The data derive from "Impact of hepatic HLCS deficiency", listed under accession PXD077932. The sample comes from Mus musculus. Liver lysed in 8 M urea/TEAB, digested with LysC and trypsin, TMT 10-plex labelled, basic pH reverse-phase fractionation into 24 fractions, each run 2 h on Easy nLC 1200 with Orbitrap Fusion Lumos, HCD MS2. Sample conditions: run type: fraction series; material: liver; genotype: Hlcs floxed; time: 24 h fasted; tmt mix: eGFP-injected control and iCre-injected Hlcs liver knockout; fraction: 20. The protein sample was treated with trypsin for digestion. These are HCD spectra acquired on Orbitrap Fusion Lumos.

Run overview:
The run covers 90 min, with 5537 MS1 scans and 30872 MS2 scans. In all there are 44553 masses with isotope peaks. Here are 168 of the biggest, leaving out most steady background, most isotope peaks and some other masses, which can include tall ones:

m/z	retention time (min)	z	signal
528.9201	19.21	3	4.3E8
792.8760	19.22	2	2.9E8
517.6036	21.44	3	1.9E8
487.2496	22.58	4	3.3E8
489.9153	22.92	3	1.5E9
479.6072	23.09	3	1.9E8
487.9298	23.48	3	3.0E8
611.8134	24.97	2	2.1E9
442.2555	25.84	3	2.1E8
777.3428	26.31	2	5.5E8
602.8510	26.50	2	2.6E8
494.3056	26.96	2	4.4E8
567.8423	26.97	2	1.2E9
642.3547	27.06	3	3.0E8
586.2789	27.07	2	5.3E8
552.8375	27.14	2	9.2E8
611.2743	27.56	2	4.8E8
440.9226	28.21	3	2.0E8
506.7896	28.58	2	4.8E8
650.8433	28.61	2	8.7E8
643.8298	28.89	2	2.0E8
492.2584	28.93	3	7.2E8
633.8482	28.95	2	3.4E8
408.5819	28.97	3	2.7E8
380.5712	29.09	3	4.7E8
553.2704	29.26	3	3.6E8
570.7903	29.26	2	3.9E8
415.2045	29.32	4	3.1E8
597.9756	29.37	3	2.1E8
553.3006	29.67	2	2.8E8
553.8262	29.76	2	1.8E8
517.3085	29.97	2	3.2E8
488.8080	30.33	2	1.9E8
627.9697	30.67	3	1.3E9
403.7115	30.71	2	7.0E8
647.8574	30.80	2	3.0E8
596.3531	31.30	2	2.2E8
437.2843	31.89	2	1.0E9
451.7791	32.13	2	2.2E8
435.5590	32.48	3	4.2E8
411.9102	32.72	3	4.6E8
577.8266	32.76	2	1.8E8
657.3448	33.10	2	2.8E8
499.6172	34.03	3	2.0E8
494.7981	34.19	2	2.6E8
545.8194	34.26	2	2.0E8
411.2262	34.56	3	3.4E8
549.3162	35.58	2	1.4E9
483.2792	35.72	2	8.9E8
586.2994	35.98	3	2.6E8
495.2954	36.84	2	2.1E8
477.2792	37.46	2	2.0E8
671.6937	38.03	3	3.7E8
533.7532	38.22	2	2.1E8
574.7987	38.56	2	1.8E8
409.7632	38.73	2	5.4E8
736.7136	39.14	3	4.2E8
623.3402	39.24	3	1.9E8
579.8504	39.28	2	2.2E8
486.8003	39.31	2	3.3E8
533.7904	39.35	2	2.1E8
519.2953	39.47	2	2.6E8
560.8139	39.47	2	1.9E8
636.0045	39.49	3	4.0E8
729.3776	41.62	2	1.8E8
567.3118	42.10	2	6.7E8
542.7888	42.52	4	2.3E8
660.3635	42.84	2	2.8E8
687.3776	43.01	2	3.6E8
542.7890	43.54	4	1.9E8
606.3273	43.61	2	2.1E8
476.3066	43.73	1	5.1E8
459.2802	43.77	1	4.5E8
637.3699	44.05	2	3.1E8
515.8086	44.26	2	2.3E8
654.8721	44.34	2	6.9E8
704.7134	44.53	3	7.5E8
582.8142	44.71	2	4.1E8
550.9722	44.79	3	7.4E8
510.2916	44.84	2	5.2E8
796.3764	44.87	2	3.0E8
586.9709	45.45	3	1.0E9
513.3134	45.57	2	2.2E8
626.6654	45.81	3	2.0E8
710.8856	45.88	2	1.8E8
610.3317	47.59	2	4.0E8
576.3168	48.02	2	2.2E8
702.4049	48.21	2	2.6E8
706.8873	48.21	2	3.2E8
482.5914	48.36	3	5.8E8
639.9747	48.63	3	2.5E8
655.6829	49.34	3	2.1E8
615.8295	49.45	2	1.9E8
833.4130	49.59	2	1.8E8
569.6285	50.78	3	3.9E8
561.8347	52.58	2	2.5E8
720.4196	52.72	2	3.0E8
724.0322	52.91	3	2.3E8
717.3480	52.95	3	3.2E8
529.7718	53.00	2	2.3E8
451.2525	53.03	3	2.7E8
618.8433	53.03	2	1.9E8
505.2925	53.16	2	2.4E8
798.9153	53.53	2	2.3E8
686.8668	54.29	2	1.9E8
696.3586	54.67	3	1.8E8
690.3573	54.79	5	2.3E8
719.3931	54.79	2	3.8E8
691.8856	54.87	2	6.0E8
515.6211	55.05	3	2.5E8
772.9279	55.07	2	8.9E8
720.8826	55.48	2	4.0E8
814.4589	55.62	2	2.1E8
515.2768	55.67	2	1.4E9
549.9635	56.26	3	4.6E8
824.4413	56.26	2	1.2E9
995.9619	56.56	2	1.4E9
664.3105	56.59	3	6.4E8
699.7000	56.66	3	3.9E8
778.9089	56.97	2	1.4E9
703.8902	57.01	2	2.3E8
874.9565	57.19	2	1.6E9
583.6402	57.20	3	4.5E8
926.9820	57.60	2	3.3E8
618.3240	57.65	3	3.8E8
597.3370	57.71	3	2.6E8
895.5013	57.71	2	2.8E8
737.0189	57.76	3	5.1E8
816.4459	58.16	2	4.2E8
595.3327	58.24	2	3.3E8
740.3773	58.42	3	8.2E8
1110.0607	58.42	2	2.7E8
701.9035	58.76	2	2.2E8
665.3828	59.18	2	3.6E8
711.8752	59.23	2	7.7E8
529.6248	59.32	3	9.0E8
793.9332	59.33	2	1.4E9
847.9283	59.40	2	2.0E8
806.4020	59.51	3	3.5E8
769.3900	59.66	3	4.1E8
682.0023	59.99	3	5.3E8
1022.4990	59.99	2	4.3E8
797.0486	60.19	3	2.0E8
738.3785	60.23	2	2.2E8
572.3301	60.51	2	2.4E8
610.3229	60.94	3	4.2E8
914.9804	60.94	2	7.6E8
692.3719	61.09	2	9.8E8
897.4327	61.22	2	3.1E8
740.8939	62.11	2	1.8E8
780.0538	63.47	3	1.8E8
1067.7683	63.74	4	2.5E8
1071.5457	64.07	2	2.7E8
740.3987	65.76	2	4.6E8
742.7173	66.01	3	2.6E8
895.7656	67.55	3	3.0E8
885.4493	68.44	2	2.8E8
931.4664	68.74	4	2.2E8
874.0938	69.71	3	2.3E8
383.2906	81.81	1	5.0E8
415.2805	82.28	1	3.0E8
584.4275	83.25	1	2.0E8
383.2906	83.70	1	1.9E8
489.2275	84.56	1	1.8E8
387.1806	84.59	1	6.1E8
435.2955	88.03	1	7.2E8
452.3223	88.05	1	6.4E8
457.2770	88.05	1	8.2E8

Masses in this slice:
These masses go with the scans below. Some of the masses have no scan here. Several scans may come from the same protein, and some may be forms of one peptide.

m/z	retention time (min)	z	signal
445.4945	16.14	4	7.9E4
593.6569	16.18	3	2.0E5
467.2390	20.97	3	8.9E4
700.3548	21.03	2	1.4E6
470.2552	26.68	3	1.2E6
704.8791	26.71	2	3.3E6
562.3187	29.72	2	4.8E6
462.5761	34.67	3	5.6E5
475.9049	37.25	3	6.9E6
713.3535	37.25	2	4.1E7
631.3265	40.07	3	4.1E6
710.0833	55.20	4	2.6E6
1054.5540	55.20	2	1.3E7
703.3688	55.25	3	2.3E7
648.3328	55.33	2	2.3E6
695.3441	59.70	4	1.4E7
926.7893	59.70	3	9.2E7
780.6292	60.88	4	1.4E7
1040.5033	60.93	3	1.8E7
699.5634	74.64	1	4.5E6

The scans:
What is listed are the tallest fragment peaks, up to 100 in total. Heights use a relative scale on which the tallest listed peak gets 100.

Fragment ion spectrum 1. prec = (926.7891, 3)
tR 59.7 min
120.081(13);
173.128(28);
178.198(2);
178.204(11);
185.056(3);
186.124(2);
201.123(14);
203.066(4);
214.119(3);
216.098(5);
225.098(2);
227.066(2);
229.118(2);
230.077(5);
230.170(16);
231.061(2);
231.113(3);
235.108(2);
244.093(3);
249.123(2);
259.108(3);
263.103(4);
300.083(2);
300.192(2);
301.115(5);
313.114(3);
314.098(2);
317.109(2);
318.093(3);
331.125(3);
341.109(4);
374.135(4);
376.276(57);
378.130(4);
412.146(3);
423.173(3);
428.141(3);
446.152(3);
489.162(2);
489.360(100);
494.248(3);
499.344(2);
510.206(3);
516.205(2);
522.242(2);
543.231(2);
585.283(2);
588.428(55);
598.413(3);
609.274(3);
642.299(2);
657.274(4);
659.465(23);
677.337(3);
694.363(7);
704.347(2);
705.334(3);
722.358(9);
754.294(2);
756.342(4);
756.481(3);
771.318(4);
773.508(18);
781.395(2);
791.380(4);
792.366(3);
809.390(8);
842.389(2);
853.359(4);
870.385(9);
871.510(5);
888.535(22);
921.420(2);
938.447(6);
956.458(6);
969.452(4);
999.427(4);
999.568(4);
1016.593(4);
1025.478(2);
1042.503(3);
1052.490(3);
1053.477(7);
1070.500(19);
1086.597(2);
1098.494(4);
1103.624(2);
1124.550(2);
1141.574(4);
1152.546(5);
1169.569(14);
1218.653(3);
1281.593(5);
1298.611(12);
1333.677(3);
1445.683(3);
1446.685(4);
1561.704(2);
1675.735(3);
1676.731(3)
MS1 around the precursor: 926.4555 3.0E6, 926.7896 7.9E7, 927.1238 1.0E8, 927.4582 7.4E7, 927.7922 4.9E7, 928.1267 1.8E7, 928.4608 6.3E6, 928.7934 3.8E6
Sequence: SIVNNGHSFNVEFDDSQDNAVLK[TMT6plex], 99%
Protein: Carbonic anhydrase 2 (Ca2, P00920)
Fragment matches: immonium F 120.081; a2 173.128; int DS-H2O 185.056; int VN-CO 186.124; b2 201.123; int DS 203.066; int VN 214.119; int SQ 216.098; int HS 225.098; int VE 229.118; int DN 230.077; cleaved tag 230.170; int DD 231.061; int SF 235.108; int QD 244.093; int FD 263.103; int DDS-H2O 300.083; b3 300.192; int DNA 301.115; int DSQ-H2O 313.114; int DDS 318.093; int DSQ 331.125; y1 376.276; int FDD 378.130; int NNGH 423.173; int DDSQ 446.152; y2 489.360; b11^2+ 585.283; y3 588.428; y4 659.465; a7 694.363; b7-H2O 704.347; b7-NH3 705.334; b7 722.358; y5-NH3 756.481; y5 773.508; a8 781.395; b8-H2O 791.380; b8-NH3 792.366; b8 809.390; y6-NH3 871.510; y6 888.535; b9-H2O 938.447; b9 956.458; y7-NH3 999.568; y7 1016.593; a10 1042.503; b10-H2O 1052.490; b10-NH3 1053.477; b10 1070.500; y8-NH3 1086.597; y8 1103.624; a11 1141.574; b11-NH3 1152.546; b11 1169.569; y9 1218.653; b12-NH3 1281.593; b12 1298.611; y10 1333.677; b13 1445.683; b13 13C 1446.685; b15 1675.735; b15 13C 1676.731

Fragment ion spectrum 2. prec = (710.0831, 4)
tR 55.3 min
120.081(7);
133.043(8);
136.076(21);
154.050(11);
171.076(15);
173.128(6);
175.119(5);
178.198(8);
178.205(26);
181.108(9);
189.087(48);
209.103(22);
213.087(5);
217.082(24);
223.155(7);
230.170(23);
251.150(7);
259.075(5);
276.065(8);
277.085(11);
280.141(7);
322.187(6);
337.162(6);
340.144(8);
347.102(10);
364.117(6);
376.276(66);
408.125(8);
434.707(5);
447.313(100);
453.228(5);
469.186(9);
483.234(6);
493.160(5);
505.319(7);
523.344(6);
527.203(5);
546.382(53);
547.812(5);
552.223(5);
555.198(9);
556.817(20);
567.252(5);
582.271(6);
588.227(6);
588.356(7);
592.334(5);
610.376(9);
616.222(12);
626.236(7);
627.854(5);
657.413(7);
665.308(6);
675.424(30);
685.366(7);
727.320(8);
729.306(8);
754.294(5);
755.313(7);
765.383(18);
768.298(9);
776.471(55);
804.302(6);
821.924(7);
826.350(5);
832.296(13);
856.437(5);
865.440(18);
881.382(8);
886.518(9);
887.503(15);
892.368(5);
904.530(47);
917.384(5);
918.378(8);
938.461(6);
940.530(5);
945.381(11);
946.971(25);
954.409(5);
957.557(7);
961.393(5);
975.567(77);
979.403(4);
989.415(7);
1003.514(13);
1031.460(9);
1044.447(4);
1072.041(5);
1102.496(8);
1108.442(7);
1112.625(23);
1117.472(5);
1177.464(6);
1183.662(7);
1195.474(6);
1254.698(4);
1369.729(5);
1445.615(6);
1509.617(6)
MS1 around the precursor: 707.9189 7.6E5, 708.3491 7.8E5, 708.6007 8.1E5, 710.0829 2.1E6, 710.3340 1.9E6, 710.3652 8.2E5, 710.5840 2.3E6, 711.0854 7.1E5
Sequence: SEM[Oxidation]EMAHLYSLC[Carbamidomethyl]DAAHAQTEVAK[TMT6plex], 98%
Protein: Mitochondrial import receptor subunit TOM70 (Tomm70, Q9CZW5)
Fragment matches: immonium C(cam) 133.043; immonium Y 136.076; int AH-CO 181.108; a2 189.087; int AH 209.103; b2 217.082; int HL-CO 223.155; cleaved tag 230.170; int HL 251.150; int EM[Oxidation]-H2O 259.075; int C[Carbamidomethyl]D 276.065; int EM[Oxidation] 277.085; int AAH 280.141; int AHL 322.187; int HAQ 337.162; int MAH 340.144; int C[Carbamidomethyl]DA 347.102; b3 364.117; y1 376.276; int M[Oxidation]EM 408.125; y2 447.313; int MAHL 453.228; int EMAH 469.186; b4 493.160; y3 546.382; y8-H2O^2+ 547.812; y8^2+ 556.817; y9^2+ 592.334; y10^2+ 627.854; y4-H2O 657.413; y4 675.424; y11^2+ 685.366; y12^2+ 765.383; b7-CH4SO 768.298; y5 776.471; a7 804.302; y13^2+ 821.924; b7 832.296; y14-H2O^2+ 856.437; y14^2+ 865.440; b8-CH4SO 881.382; y6-H2O 886.518; y6-NH3 887.503; y6 904.530; a8 917.384; y15-NH3^2+ 938.461; b8 945.381; y15^2+ 946.971; y7-H2O 957.557; y7 975.567; y16^2+ 1003.514; b9-CH4SO 1044.447; y17^2+ 1072.041; b9 1108.442; y8 1112.625; b10-H2O 1177.464; y9 1183.662; b10 1195.474; y10 1254.698; y11 1369.729

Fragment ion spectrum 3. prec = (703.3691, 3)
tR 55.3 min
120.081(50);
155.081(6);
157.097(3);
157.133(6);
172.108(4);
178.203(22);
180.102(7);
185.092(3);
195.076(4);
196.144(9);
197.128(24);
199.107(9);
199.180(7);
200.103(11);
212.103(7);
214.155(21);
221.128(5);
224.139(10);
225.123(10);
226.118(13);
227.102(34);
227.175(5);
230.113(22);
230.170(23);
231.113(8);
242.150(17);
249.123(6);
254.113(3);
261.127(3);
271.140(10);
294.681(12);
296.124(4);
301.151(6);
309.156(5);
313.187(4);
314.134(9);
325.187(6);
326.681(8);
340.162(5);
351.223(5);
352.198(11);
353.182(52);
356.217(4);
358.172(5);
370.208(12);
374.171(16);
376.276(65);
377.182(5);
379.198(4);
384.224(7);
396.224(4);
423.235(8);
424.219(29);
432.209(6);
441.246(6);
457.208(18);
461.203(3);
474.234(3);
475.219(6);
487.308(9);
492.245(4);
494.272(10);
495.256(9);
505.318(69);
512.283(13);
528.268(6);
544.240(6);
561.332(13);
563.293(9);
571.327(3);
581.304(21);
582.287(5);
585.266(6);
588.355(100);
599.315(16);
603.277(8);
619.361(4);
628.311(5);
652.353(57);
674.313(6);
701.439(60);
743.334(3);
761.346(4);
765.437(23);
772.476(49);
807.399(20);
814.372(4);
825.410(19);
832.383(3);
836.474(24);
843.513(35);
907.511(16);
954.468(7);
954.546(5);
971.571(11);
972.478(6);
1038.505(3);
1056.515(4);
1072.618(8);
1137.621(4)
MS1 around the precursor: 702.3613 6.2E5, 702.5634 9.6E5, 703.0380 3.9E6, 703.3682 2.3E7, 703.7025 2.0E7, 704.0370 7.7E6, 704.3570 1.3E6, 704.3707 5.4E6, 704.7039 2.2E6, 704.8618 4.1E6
Sequence: QLQAASPEFTQAAIM[Oxidation]EK[TMT6plex], 99%
Protein: Aromatic-L-amino-acid decarboxylase (Ddc, O88533)
Fragment matches: immonium F 120.081; int SP-CO 157.097; int QA-CO 172.108; int SP 185.092; int PE-CO 199.107; int QA 200.103; int TQ-H2O 212.103; a2 214.155; int FT-CO 221.128; b2-H2O 224.139; b2-NH3 225.123; int PE 227.102; int TQ 230.113; cleaved tag 230.170; int FT-H2O 231.113; b2 242.150; int FT 249.123; int IM[Oxidation] 261.127; int QAA 271.140; y3-CH4SO^2+ 294.681; int SPE-H2O 296.124; int TQA 301.151; int LQA 313.187; int SPE 314.134; y3^2+ 326.681; b3-H2O 352.198; b3-NH3 353.182; int QAAS 358.172; b3 370.208; int PEF 374.171; y1 376.276; int FTQ 377.182; int LQAA 384.224; b4-H2O 423.235; b4-NH3 424.219; b4 441.246; int SPEF 461.203; int PEFT 475.219; y2-H2O 487.308; b5-H2O 494.272; b5-NH3 495.256; y2 505.318; b5 512.283; b6-H2O 581.304; b6-NH3 582.287; y3-CH4SO 588.355; b6 599.315; int PEFTQ 603.277; y3 652.353; int PEFTQA 674.313; y4-CH4SO 701.439; y4 765.437; y5-CH4SO 772.476; b8-H2O 807.399; b8 825.410; y5 836.474; y6-CH4SO 843.513; y6 907.511; b9-H2O 954.468; y7-CH4SO 971.571; b9 972.478; y8-CH4SO 1072.618

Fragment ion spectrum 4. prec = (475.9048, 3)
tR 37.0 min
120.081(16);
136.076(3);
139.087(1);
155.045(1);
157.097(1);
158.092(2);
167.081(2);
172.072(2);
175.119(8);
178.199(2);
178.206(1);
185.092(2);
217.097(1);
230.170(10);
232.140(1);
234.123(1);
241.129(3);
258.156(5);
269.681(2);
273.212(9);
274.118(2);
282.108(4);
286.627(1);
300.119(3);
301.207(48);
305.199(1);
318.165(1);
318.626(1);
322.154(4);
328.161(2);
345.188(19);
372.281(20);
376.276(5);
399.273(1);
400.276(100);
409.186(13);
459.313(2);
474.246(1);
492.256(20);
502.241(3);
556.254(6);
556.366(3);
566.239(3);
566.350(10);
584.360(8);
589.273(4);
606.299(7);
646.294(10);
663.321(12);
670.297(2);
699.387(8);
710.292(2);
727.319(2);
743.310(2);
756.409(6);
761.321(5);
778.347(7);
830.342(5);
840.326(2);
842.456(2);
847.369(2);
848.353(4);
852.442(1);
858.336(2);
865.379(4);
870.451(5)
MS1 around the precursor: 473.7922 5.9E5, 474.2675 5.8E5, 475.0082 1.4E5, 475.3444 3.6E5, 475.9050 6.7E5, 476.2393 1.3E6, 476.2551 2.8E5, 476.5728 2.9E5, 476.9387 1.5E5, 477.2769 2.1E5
Sequence: [TMT6plex]-AVPSDGNFSM[Oxidation]R, 99%
Protein: Aromatic-L-amino-acid decarboxylase (Ddc, O88533)
Fragment matches: immonium F 120.081; int PS-CO 157.097; y1-NH3 158.092; int PS-H2O 167.081; int GN 172.072; y1 175.119; int PS 185.092; cleaved tag 230.170; y2-CH4SO 258.156; a1 273.212; int PSD-H2O 282.108; int PSD 300.119; b1 301.207; y2 322.154; y3-CH4SO 345.188; a2 372.281; b2 400.276; y3 409.186; y4-CH4SO 492.256; y4 556.254; a4 556.366; b4-H2O 566.350; b4 584.360; y5-CH4SO 606.299; y6-CH4SO 663.321; y5 670.297; b5 699.387; y6-NH3 710.292; y6 727.319; b6 756.409; y7-CH4SO 778.347; a7 842.456; b7-H2O 852.442; y8-CH4SO 865.379; b7 870.451

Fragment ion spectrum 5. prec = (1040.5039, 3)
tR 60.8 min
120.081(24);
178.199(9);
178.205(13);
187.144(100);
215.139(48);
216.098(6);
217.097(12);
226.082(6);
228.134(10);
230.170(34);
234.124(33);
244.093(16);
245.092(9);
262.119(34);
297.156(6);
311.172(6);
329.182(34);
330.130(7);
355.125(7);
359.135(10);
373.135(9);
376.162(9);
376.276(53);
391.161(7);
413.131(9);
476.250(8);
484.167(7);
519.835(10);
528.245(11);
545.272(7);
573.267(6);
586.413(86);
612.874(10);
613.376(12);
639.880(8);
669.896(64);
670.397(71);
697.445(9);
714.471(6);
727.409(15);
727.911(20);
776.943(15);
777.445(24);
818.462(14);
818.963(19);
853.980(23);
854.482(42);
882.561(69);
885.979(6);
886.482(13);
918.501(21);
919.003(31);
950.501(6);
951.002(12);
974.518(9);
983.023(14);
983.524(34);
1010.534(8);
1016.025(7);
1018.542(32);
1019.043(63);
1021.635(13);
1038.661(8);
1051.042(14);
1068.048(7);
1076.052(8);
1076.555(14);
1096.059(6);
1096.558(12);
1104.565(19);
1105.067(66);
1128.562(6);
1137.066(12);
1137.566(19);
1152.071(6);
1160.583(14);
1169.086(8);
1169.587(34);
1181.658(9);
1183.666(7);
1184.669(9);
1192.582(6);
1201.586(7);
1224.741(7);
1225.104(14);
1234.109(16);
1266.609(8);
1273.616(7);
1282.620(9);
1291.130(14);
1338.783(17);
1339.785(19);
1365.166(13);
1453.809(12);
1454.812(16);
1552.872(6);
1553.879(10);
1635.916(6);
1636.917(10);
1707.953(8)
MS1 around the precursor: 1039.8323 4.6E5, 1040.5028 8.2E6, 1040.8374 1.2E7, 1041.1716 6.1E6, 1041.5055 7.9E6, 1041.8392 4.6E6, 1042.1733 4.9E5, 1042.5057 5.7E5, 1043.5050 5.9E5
Sequence: TLNFNEEGDAEEAM[Oxidation]VDNWRPAQPLK[TMT6plex], 99%
Protein: Carbonic anhydrase 2 (Ca2, P00920)
Fragment matches: immonium F 120.081; a2 187.144; b2 215.139; cleaved tag 230.170; int GDA 244.093; int PAQ 297.156; b3-H2O 311.172; b3 329.182; int AEE 330.130; int NEE-H2O 355.125; int NEE 373.135; int NFN 376.162; y1 376.276; int FNE 391.161; b4 476.250; y7^2+ 519.835; b5-NH3 573.267; y3 586.413; y8^2+ 612.874; y8^2+ 13C 613.376; y9^2+ 669.896; y9^2+ 13C 670.397; y4-NH3 697.445; y4 714.471; y10^2+ 727.409; y10^2+ 13C 727.911; y11^2+ 776.943; y11^2+ 13C 777.445; y13-CH4SO^2+ 853.980; y13-CH4SO^2+ 13C 854.482; y6 882.561; y13^2+ 885.979; y14-CH4SO^2+ 918.501; y14-CH4SO^2+ 13C 919.003; y14^2+ 950.501; y14^2+ 13C 951.002; y7-NH3 1021.635; y7 1038.661; y19-NH3^2+ 1192.582; y8 1224.741; y9 1338.783; y9 13C 1339.785; y10 1453.809; y10 13C 1454.812; y11 1552.872; y11 13C 1553.879; y12-CH4SO 1635.916; y12-CH4SO 13C 1636.917

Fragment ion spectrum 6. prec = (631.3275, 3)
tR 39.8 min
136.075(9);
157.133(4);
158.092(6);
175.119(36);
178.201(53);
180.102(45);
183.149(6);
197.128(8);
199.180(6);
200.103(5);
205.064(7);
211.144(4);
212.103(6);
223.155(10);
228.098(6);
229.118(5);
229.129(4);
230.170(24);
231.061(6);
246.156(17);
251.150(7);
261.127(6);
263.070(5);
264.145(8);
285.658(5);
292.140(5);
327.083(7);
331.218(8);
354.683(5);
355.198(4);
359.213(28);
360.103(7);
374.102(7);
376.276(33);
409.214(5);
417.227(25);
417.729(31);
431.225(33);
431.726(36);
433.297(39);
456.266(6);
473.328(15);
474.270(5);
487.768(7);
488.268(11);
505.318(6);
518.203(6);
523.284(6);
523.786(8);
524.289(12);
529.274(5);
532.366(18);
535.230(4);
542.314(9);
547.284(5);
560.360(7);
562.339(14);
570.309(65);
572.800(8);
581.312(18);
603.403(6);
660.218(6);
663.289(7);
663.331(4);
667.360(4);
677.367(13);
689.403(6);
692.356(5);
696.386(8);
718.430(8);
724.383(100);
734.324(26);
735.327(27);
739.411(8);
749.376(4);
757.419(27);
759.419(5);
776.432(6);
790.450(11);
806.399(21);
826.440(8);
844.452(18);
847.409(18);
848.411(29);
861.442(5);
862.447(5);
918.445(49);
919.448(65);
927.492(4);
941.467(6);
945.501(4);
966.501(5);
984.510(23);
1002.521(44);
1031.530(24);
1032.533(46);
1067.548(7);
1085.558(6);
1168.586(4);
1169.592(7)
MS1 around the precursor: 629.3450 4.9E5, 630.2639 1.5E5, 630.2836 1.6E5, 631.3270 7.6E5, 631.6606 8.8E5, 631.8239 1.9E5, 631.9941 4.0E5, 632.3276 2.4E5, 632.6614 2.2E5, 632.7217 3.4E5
Sequence: [TMT6plex]-EPNPGHLAIAQC[Carbamidomethyl]EAR, 99%
Protein: NAD-dependent protein deacylase sirtuin-5, mitochondrial (Sirt5, Q8K2C6)
Fragment matches: y1-NH3 158.092; y1 175.119; y2-NH3 229.129; cleaved tag 230.170; y2 246.156; int PGH 292.140; a1 331.218; b1 359.213; b6^2+ 431.225; b2 456.266; b7^2+ 487.768; y4-NH3 518.203; b8^2+ 523.284; b8^2+ 13C 523.786; y4 535.230; a3 542.314; b3 570.309; y5 663.289; b4 667.360; a5 696.386; b5 724.383; y6 734.324; y7 847.409; b6 861.442; b6 13C 862.447; y8 918.445; y9 1031.530; y10 1168.586

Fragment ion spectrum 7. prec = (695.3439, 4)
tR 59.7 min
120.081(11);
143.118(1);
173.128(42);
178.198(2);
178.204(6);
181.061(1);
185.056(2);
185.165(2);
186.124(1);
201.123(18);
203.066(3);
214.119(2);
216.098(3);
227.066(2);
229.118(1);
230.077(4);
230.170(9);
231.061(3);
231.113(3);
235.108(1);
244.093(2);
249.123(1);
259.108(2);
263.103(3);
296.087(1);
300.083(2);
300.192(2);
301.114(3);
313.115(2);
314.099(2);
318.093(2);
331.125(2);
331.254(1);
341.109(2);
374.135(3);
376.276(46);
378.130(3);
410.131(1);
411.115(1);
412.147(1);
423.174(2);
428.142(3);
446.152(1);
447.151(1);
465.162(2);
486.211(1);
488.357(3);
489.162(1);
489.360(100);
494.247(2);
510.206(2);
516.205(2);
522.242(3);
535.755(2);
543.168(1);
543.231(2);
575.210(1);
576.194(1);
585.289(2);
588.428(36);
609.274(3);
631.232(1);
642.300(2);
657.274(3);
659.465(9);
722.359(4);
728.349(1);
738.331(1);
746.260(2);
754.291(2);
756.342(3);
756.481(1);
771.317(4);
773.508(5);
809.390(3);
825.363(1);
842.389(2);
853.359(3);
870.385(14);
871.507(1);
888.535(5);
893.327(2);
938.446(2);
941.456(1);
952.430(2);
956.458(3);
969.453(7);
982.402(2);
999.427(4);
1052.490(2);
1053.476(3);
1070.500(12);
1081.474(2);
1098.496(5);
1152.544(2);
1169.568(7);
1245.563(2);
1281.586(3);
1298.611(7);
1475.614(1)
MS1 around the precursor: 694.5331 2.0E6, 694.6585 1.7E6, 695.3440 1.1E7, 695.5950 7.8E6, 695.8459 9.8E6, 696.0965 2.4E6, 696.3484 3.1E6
Same neutral mass as scan 1, in a different charge state and at about the same time. Recurring here: scan 1's b11, b12, y1, y2, y3, y4, y5 and y6.
Sequence: SIVNNGHSFNVEFDDSQDNAVLK[TMT6plex], 99%
Protein: Carbonic anhydrase 2 (Ca2, P00920)
Fragment matches: immonium F 120.081; a2 173.128; int DS-H2O 185.056; int VN-CO 186.124; b2 201.123; int DS 203.066; int VN 214.119; int SQ 216.098; int VE 229.118; int DN 230.077; cleaved tag 230.170; int DD 231.061; int SF 235.108; int QD 244.093; int FD 263.103; int DDS-H2O 300.083; b3 300.192; int DNA 301.114; int DSQ-H2O 313.115; int DDS 318.093; int DSQ 331.125; y1 376.276; int FDD 378.130; int NNGH 423.174; int DDSQ 446.152; int FDDS 465.162; int HSFN 486.211; y2 489.360; b10^2+ 535.755; y3 588.428; y4 659.465; b7 722.359; y5-NH3 756.481; y5 773.508; b8 809.390; y6-NH3 871.507; y6 888.535; b9-H2O 938.446; b9 956.458; b10-H2O 1052.490; b10-NH3 1053.476; b10 1070.500; b11-NH3 1152.544; b11 1169.568; b12-NH3 1281.586; b12 1298.611

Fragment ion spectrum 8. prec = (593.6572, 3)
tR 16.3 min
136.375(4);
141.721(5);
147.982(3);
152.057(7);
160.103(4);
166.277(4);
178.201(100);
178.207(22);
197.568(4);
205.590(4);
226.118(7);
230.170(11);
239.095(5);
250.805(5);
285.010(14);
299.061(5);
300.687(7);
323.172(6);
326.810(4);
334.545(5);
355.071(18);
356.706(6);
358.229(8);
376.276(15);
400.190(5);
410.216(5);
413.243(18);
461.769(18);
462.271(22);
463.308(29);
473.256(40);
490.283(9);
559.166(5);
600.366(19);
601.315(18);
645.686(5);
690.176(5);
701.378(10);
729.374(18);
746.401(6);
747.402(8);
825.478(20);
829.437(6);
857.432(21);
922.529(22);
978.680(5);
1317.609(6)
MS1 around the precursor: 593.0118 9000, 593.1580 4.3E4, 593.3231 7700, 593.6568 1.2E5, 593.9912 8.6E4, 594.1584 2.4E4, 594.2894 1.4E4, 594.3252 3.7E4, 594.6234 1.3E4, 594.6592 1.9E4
Sequence: [TMT6plex]-GADQQQPPQHSK[TMT6plex], 99%
Protein: Roquin-1 (Rc3h1, Q4VGL6)
Fragment matches: int QP 226.118; cleaved tag 230.170; y3^2+ 300.687; int QPP 323.172; b2 358.229; y1 376.276; y5^2+ 413.243; y6^2+ 461.769; y2 463.308; b3 473.256; y3 600.366; b4 601.315; a5 701.378; b5 729.374; y5 825.478; a6 829.437; b6 857.432; y6 922.529

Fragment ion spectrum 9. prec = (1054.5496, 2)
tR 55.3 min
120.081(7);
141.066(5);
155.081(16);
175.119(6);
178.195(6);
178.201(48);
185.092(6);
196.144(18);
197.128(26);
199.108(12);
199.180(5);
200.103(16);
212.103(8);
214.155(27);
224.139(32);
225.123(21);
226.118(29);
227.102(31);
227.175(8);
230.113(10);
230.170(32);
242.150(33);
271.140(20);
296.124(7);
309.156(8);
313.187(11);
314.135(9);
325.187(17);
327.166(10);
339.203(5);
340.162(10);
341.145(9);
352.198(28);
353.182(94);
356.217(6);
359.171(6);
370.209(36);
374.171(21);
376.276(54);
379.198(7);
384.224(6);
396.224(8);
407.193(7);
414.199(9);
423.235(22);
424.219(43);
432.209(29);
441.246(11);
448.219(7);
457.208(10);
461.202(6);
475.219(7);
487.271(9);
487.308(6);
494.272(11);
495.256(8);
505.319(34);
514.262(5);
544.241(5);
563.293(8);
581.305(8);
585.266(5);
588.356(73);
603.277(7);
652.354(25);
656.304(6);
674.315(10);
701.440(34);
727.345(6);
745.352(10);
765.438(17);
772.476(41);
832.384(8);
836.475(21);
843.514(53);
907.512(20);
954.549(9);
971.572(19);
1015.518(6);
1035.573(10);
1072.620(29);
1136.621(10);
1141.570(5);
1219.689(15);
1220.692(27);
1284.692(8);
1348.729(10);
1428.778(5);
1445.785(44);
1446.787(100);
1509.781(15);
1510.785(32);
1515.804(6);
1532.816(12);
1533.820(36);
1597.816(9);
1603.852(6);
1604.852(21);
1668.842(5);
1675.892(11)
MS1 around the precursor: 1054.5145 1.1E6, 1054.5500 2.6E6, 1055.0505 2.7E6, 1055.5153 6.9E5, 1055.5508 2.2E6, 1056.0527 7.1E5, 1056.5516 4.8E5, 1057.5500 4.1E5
Same neutral mass as scan 3, at another charge and at about the same time. The peaks in common include scan 3's b3, b4, y1, y2, y3, y4, y5 and y6.
Sequence: QLQAASPEFTQAAIM[Oxidation]EK[TMT6plex], 99%
Protein: Aromatic-L-amino-acid decarboxylase (Ddc, O88533)
Fragment matches: immonium F 120.081; int AAS-H2O 212.103; a2 214.155; b2-H2O 224.139; b2-NH3 225.123; int AAS 230.113; cleaved tag 230.170; b2 242.150; int QAA 271.140; int SPE-H2O 296.124; int LQA 313.187; int SPE 314.135; int AASP 327.166; b3-H2O 352.198; b3-NH3 353.182; b3 370.209; int PEF 374.171; y1 376.276; int LQAA 384.224; b4-H2O 423.235; b4-NH3 424.219; b4 441.246; int FTQA 448.219; int SPEF 461.202; int PEFT 475.219; y2-H2O 487.308; b5-H2O 494.272; b5-NH3 495.256; y2 505.319; b6-H2O 581.305; y3-CH4SO 588.356; int PEFTQ 603.277; y3 652.354; int PEFTQA 674.315; y4-CH4SO 701.440; y4 765.438; y5-CH4SO 772.476; y5 836.475; y6-CH4SO 843.514; y6 907.512; y7-CH4SO 971.572; y7 1035.573; y8-CH4SO 1072.620; y8 1136.621; y9-CH4SO 1219.689; y10-CH4SO 1348.729; y11-CH4SO 1445.785; y11 1509.781; y12-CH4SO 1532.816; y13-CH4SO 1603.852

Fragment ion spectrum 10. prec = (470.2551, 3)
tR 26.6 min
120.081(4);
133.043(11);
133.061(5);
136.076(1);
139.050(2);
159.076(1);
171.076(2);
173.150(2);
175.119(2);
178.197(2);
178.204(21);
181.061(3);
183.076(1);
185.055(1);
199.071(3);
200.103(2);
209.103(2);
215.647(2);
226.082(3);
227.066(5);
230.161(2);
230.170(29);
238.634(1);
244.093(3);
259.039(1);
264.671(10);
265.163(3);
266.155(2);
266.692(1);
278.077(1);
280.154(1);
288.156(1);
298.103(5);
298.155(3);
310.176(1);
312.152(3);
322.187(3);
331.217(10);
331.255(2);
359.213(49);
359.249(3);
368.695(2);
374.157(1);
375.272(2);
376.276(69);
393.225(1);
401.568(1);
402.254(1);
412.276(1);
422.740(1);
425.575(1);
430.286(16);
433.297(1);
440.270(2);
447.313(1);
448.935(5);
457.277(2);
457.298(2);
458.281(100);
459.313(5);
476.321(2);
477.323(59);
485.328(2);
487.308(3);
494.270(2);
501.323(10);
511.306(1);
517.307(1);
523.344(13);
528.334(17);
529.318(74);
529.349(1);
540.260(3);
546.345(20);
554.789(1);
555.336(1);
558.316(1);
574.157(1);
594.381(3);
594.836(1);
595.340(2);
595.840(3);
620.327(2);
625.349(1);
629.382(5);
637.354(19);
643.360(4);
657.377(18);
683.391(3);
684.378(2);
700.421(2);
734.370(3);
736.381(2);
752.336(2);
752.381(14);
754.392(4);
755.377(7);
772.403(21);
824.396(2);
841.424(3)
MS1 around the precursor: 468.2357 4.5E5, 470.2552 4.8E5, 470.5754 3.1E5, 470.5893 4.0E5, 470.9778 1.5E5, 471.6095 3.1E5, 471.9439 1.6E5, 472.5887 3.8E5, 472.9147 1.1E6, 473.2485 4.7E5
Sequence: [TMT6plex]-EVAQDC[Carbamidomethyl]TK[TMT6plex], 99%
Protein: Mitochondrial import receptor subunit TOM70 (Tomm70, Q9CZW5)
Fragment matches: immonium C(cam) 133.043; int AQ 200.103; y2-H2O^2+ 230.161; cleaved tag 230.170; int QD 244.093; y3-H2O^2+ 310.176; a1 331.217; b1 359.213; y1-NH3 359.249; y1 376.276; a2 430.286; b2-H2O 440.270; b2 458.281; y2-H2O 459.313; y2 477.323; a3 501.323; b3-H2O 511.306; b3 529.318; y3-NH3 620.327; a4 629.382; y3 637.354; b4 657.377; y4-H2O 734.370; y4 752.381; b5-H2O 754.392; b5-NH3 755.377; b5 772.403

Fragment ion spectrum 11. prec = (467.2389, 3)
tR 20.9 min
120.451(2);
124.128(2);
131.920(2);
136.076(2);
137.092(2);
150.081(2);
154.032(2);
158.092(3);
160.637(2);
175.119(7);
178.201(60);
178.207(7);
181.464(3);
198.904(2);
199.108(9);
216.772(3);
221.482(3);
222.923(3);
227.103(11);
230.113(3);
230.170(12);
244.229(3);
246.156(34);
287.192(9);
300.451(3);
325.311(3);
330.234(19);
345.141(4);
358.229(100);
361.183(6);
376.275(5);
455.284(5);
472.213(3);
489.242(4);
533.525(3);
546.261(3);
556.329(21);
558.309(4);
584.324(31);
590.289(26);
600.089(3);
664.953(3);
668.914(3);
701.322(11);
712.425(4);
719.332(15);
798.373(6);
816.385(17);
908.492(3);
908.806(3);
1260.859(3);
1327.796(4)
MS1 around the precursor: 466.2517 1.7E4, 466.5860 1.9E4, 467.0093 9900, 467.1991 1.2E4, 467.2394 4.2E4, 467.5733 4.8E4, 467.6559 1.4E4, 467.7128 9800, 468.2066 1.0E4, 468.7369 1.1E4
Sequence: [TMT6plex]-GAPEPETQDAR, 99%
Protein: NAD-dependent protein deacylase sirtuin-5, mitochondrial (Sirt5, Q8K2C6)
Fragment matches: y1-NH3 158.092; y1 175.119; int PE-CO 199.108; int PE 227.103; int TQ 230.113; cleaved tag 230.170; y2 246.156; b1 287.192; a2 330.234; int TQD 345.141; b2 358.229; y3 361.183; b3 455.284; y4-NH3 472.213; y4 489.242; a4 556.329; b4 584.324; y5 590.289; y6-H2O 701.322; y6 719.332; y7-H2O 798.373; y7 816.385

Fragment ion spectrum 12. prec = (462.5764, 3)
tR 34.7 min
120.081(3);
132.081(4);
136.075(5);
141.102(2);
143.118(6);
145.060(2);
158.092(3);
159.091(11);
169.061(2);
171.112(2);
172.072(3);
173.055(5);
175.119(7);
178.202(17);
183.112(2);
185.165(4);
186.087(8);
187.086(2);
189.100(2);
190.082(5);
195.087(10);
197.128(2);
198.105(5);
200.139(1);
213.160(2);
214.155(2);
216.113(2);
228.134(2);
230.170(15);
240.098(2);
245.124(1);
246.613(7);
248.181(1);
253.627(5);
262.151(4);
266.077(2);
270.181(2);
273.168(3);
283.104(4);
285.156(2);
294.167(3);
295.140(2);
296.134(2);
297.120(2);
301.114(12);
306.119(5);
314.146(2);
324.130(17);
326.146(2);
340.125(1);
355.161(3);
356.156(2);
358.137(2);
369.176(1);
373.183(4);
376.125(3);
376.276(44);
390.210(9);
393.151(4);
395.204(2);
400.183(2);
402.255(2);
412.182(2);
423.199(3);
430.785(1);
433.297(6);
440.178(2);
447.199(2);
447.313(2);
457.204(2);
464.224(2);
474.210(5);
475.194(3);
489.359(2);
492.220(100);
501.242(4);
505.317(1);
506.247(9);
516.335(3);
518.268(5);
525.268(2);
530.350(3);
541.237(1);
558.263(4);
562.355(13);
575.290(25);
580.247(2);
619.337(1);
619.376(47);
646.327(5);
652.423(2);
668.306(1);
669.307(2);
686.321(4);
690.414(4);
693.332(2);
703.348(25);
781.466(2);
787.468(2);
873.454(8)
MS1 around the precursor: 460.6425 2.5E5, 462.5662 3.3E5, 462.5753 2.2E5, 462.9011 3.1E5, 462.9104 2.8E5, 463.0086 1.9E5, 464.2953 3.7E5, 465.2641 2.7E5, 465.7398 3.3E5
Sequence: DGQVIGIGAGQQSR, 99%
Protein: Bifunctional purine biosynthesis protein ATIC (Atic, Q9CWJ9)
Fragment matches: a2 145.060; y1-NH3 158.092; b2 173.055; y1 175.119; int GAG 186.087; int GIG 228.134; y2-NH3 245.124; y2 262.151; int VIG 270.181; b3-H2O 283.104; int GQV 285.156; b3 301.114; int GQQ 314.146; y3-NH3 373.183; y3 390.210; b4 400.183; y4-NH3 501.242; y4 518.268; y5-NH3 558.263; y5 575.290; y6 646.327; y7-NH3 686.321; y7 703.348; y9 873.454

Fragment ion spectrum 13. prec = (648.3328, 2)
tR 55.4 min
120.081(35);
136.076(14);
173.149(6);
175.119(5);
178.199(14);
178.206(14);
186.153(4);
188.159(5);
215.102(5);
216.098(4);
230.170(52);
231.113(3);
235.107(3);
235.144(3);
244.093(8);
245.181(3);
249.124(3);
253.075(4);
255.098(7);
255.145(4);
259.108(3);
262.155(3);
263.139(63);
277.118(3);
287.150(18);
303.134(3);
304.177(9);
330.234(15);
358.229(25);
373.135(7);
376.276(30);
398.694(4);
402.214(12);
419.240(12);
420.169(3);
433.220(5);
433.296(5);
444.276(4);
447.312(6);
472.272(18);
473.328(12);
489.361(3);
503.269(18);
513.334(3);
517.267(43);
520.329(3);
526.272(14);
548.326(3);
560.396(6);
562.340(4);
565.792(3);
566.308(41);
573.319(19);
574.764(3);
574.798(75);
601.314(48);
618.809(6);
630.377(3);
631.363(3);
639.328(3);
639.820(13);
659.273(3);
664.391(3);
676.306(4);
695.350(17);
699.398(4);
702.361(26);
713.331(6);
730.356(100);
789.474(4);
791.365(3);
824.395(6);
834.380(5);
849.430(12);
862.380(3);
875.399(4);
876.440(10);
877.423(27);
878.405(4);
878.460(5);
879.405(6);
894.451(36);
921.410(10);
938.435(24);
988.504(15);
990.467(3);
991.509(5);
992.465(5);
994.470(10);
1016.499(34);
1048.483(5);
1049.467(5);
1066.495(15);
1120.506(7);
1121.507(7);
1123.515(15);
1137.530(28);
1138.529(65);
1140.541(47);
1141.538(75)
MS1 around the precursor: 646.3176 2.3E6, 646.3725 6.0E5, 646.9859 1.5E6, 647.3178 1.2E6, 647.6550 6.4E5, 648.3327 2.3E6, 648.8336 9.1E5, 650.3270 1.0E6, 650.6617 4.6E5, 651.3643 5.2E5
Sequence: [TMT6plex]-QNEEFRPF, 99%
Protein: Protein RER1 (Rer1, Q9CQU3)
Fragment matches: immonium F 120.081; int NE-CO 216.098; cleaved tag 230.170; int NE 244.093; int EF-CO 249.124; int EF-H2O 259.108; y2 263.139; int EF 277.118; int FR 304.177; a1 330.234; b1 358.229; int NEE 373.135; y3-NH3 402.214; y3 419.240; int EFR 433.220; a2 444.276; b2 472.272; b6^2+ 517.267; b7^2+ 565.792; y4 566.308; a3 573.319; b3 601.314; p-H2O^2+ 639.328; p-NH3^2+ 639.820; y5 695.350; a4 702.361; b4-NH3 713.331; b4 730.356; y6 824.395; a5 849.430; b5 877.423; y7-NH3 921.410; y7 938.435; b6-NH3 1016.499

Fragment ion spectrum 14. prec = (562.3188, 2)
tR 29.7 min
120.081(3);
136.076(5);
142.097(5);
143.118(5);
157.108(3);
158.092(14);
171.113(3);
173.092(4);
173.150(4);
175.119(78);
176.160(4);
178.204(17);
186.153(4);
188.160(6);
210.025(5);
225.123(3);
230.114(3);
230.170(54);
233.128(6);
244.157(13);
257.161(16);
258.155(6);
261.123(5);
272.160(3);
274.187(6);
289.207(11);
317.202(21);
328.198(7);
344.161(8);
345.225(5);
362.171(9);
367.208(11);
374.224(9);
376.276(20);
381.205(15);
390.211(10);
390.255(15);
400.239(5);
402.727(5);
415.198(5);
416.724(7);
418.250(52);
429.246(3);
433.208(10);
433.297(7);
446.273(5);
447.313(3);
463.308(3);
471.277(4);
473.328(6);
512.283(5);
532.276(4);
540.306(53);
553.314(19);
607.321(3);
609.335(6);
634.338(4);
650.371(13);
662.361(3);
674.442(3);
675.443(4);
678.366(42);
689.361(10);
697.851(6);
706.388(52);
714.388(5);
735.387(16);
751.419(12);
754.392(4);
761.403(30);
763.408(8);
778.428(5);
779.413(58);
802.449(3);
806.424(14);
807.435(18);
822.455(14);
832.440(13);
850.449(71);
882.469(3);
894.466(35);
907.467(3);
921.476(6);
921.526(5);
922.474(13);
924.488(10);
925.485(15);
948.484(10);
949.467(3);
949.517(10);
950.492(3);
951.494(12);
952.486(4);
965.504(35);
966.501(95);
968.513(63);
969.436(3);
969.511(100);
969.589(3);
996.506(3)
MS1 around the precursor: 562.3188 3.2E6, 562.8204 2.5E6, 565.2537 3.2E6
Sequence: [TMT6plex]-STPYTAVR, 99%
Protein: Protein RER1 (Rer1, Q9CQU3)
Fragment matches: immonium Y 136.076; y1-H2O 157.108; y1-NH3 158.092; y1 175.119; cleaved tag 230.170; y2-NH3 257.161; int TAV 272.160; y2 274.187; a1 289.207; b1 317.202; y3-NH3 328.198; int TPY-H2O 344.161; y3 345.225; int TPY 362.171; a2 390.255; b2-H2O 400.239; b2 418.250; y4-NH3 429.246; int PYTA 433.208; y4 446.273; int PYTAV 532.276; p-H2O^2+ 553.314; y5 609.335; a4 650.371; b4 678.366; y6-NH3 689.361; y6 706.388; a5 751.419; b5-H2O 761.403; b5 779.413; y7 807.435; a6 822.455; b6-H2O 832.440; b6 850.449; a7 921.526; b7 949.517

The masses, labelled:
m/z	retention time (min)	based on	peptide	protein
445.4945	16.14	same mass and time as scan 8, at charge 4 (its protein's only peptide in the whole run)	[TMT6plex]-GADQQQPPQHSK[TMT6plex]	Rc3h1 (rests on one peptide)
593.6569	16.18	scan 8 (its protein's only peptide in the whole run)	[TMT6plex]-GADQQQPPQHSK[TMT6plex]	Rc3h1 (rests on one peptide)
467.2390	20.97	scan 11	[TMT6plex]-GAPEPETQDAR	Sirt5
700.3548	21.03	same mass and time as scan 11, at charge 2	[TMT6plex]-GAPEPETQDAR	Sirt5
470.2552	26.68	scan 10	[TMT6plex]-EVAQDC[Carbamidomethyl]TK[TMT6plex]	Tomm70
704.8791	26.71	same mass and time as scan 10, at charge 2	[TMT6plex]-EVAQDC[Carbamidomethyl]TK[TMT6plex]	Tomm70
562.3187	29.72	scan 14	[TMT6plex]-STPYTAVR	Rer1
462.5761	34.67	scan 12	DGQVIGIGAGQQSR	Atic
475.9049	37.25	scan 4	[TMT6plex]-AVPSDGNFSM[Oxidation]R	Ddc
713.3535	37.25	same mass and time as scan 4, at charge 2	[TMT6plex]-AVPSDGNFSM[Oxidation]R	Ddc
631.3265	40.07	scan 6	[TMT6plex]-EPNPGHLAIAQC[Carbamidomethyl]EAR	Sirt5
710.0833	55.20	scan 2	SEM[Oxidation]EMAHLYSLC[Carbamidomethyl]DAAHAQTEVAK[TMT6plex]	Tomm70
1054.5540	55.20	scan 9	QLQAASPEFTQAAIM[Oxidation]EK[TMT6plex]	Ddc
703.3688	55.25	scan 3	QLQAASPEFTQAAIM[Oxidation]EK[TMT6plex]	Ddc
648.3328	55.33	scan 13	[TMT6plex]-QNEEFRPF	Rer1
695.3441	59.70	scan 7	SIVNNGHSFNVEFDDSQDNAVLK[TMT6plex]	Ca2
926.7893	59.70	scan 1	SIVNNGHSFNVEFDDSQDNAVLK[TMT6plex]	Ca2
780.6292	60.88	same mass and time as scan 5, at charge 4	TLNFNEEGDAEEAM[Oxidation]VDNWRPAQPLK[TMT6plex]	Ca2
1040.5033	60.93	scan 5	TLNFNEEGDAEEAM[Oxidation]VDNWRPAQPLK[TMT6plex]	Ca2
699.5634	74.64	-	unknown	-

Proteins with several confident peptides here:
- Scans 1, 5 and 7: 2 peptides of Carbonic anhydrase 2 (Ca2, P00920). These scans cover residues 58-80 and 227-251 of its 260 residues.
- Scans 2 and 10: 2 peptides of Mitochondrial import receptor subunit TOM70 (Tomm70, Q9CZW5). These scans cover residues 174-181 and 580-602 of its 611 residues.
- Scans 3, 4 and 9: 2 peptides of Aromatic-L-amino-acid decarboxylase (Ddc, O88533). These scans cover residues 166-182 and 208-218 of its 480 residues.
- Scans 6 and 11: 2 peptides of NAD-dependent protein deacylase sirtuin-5, mitochondrial (Sirt5, Q8K2C6). These scans cover residues 113-127 and 188-198 of its 310 residues.
- Scans 13 and 14: 2 peptides of Protein RER1 (Rer1, Q9CQU3). These scans cover residues 36-43 and 105-112 of its 196 residues.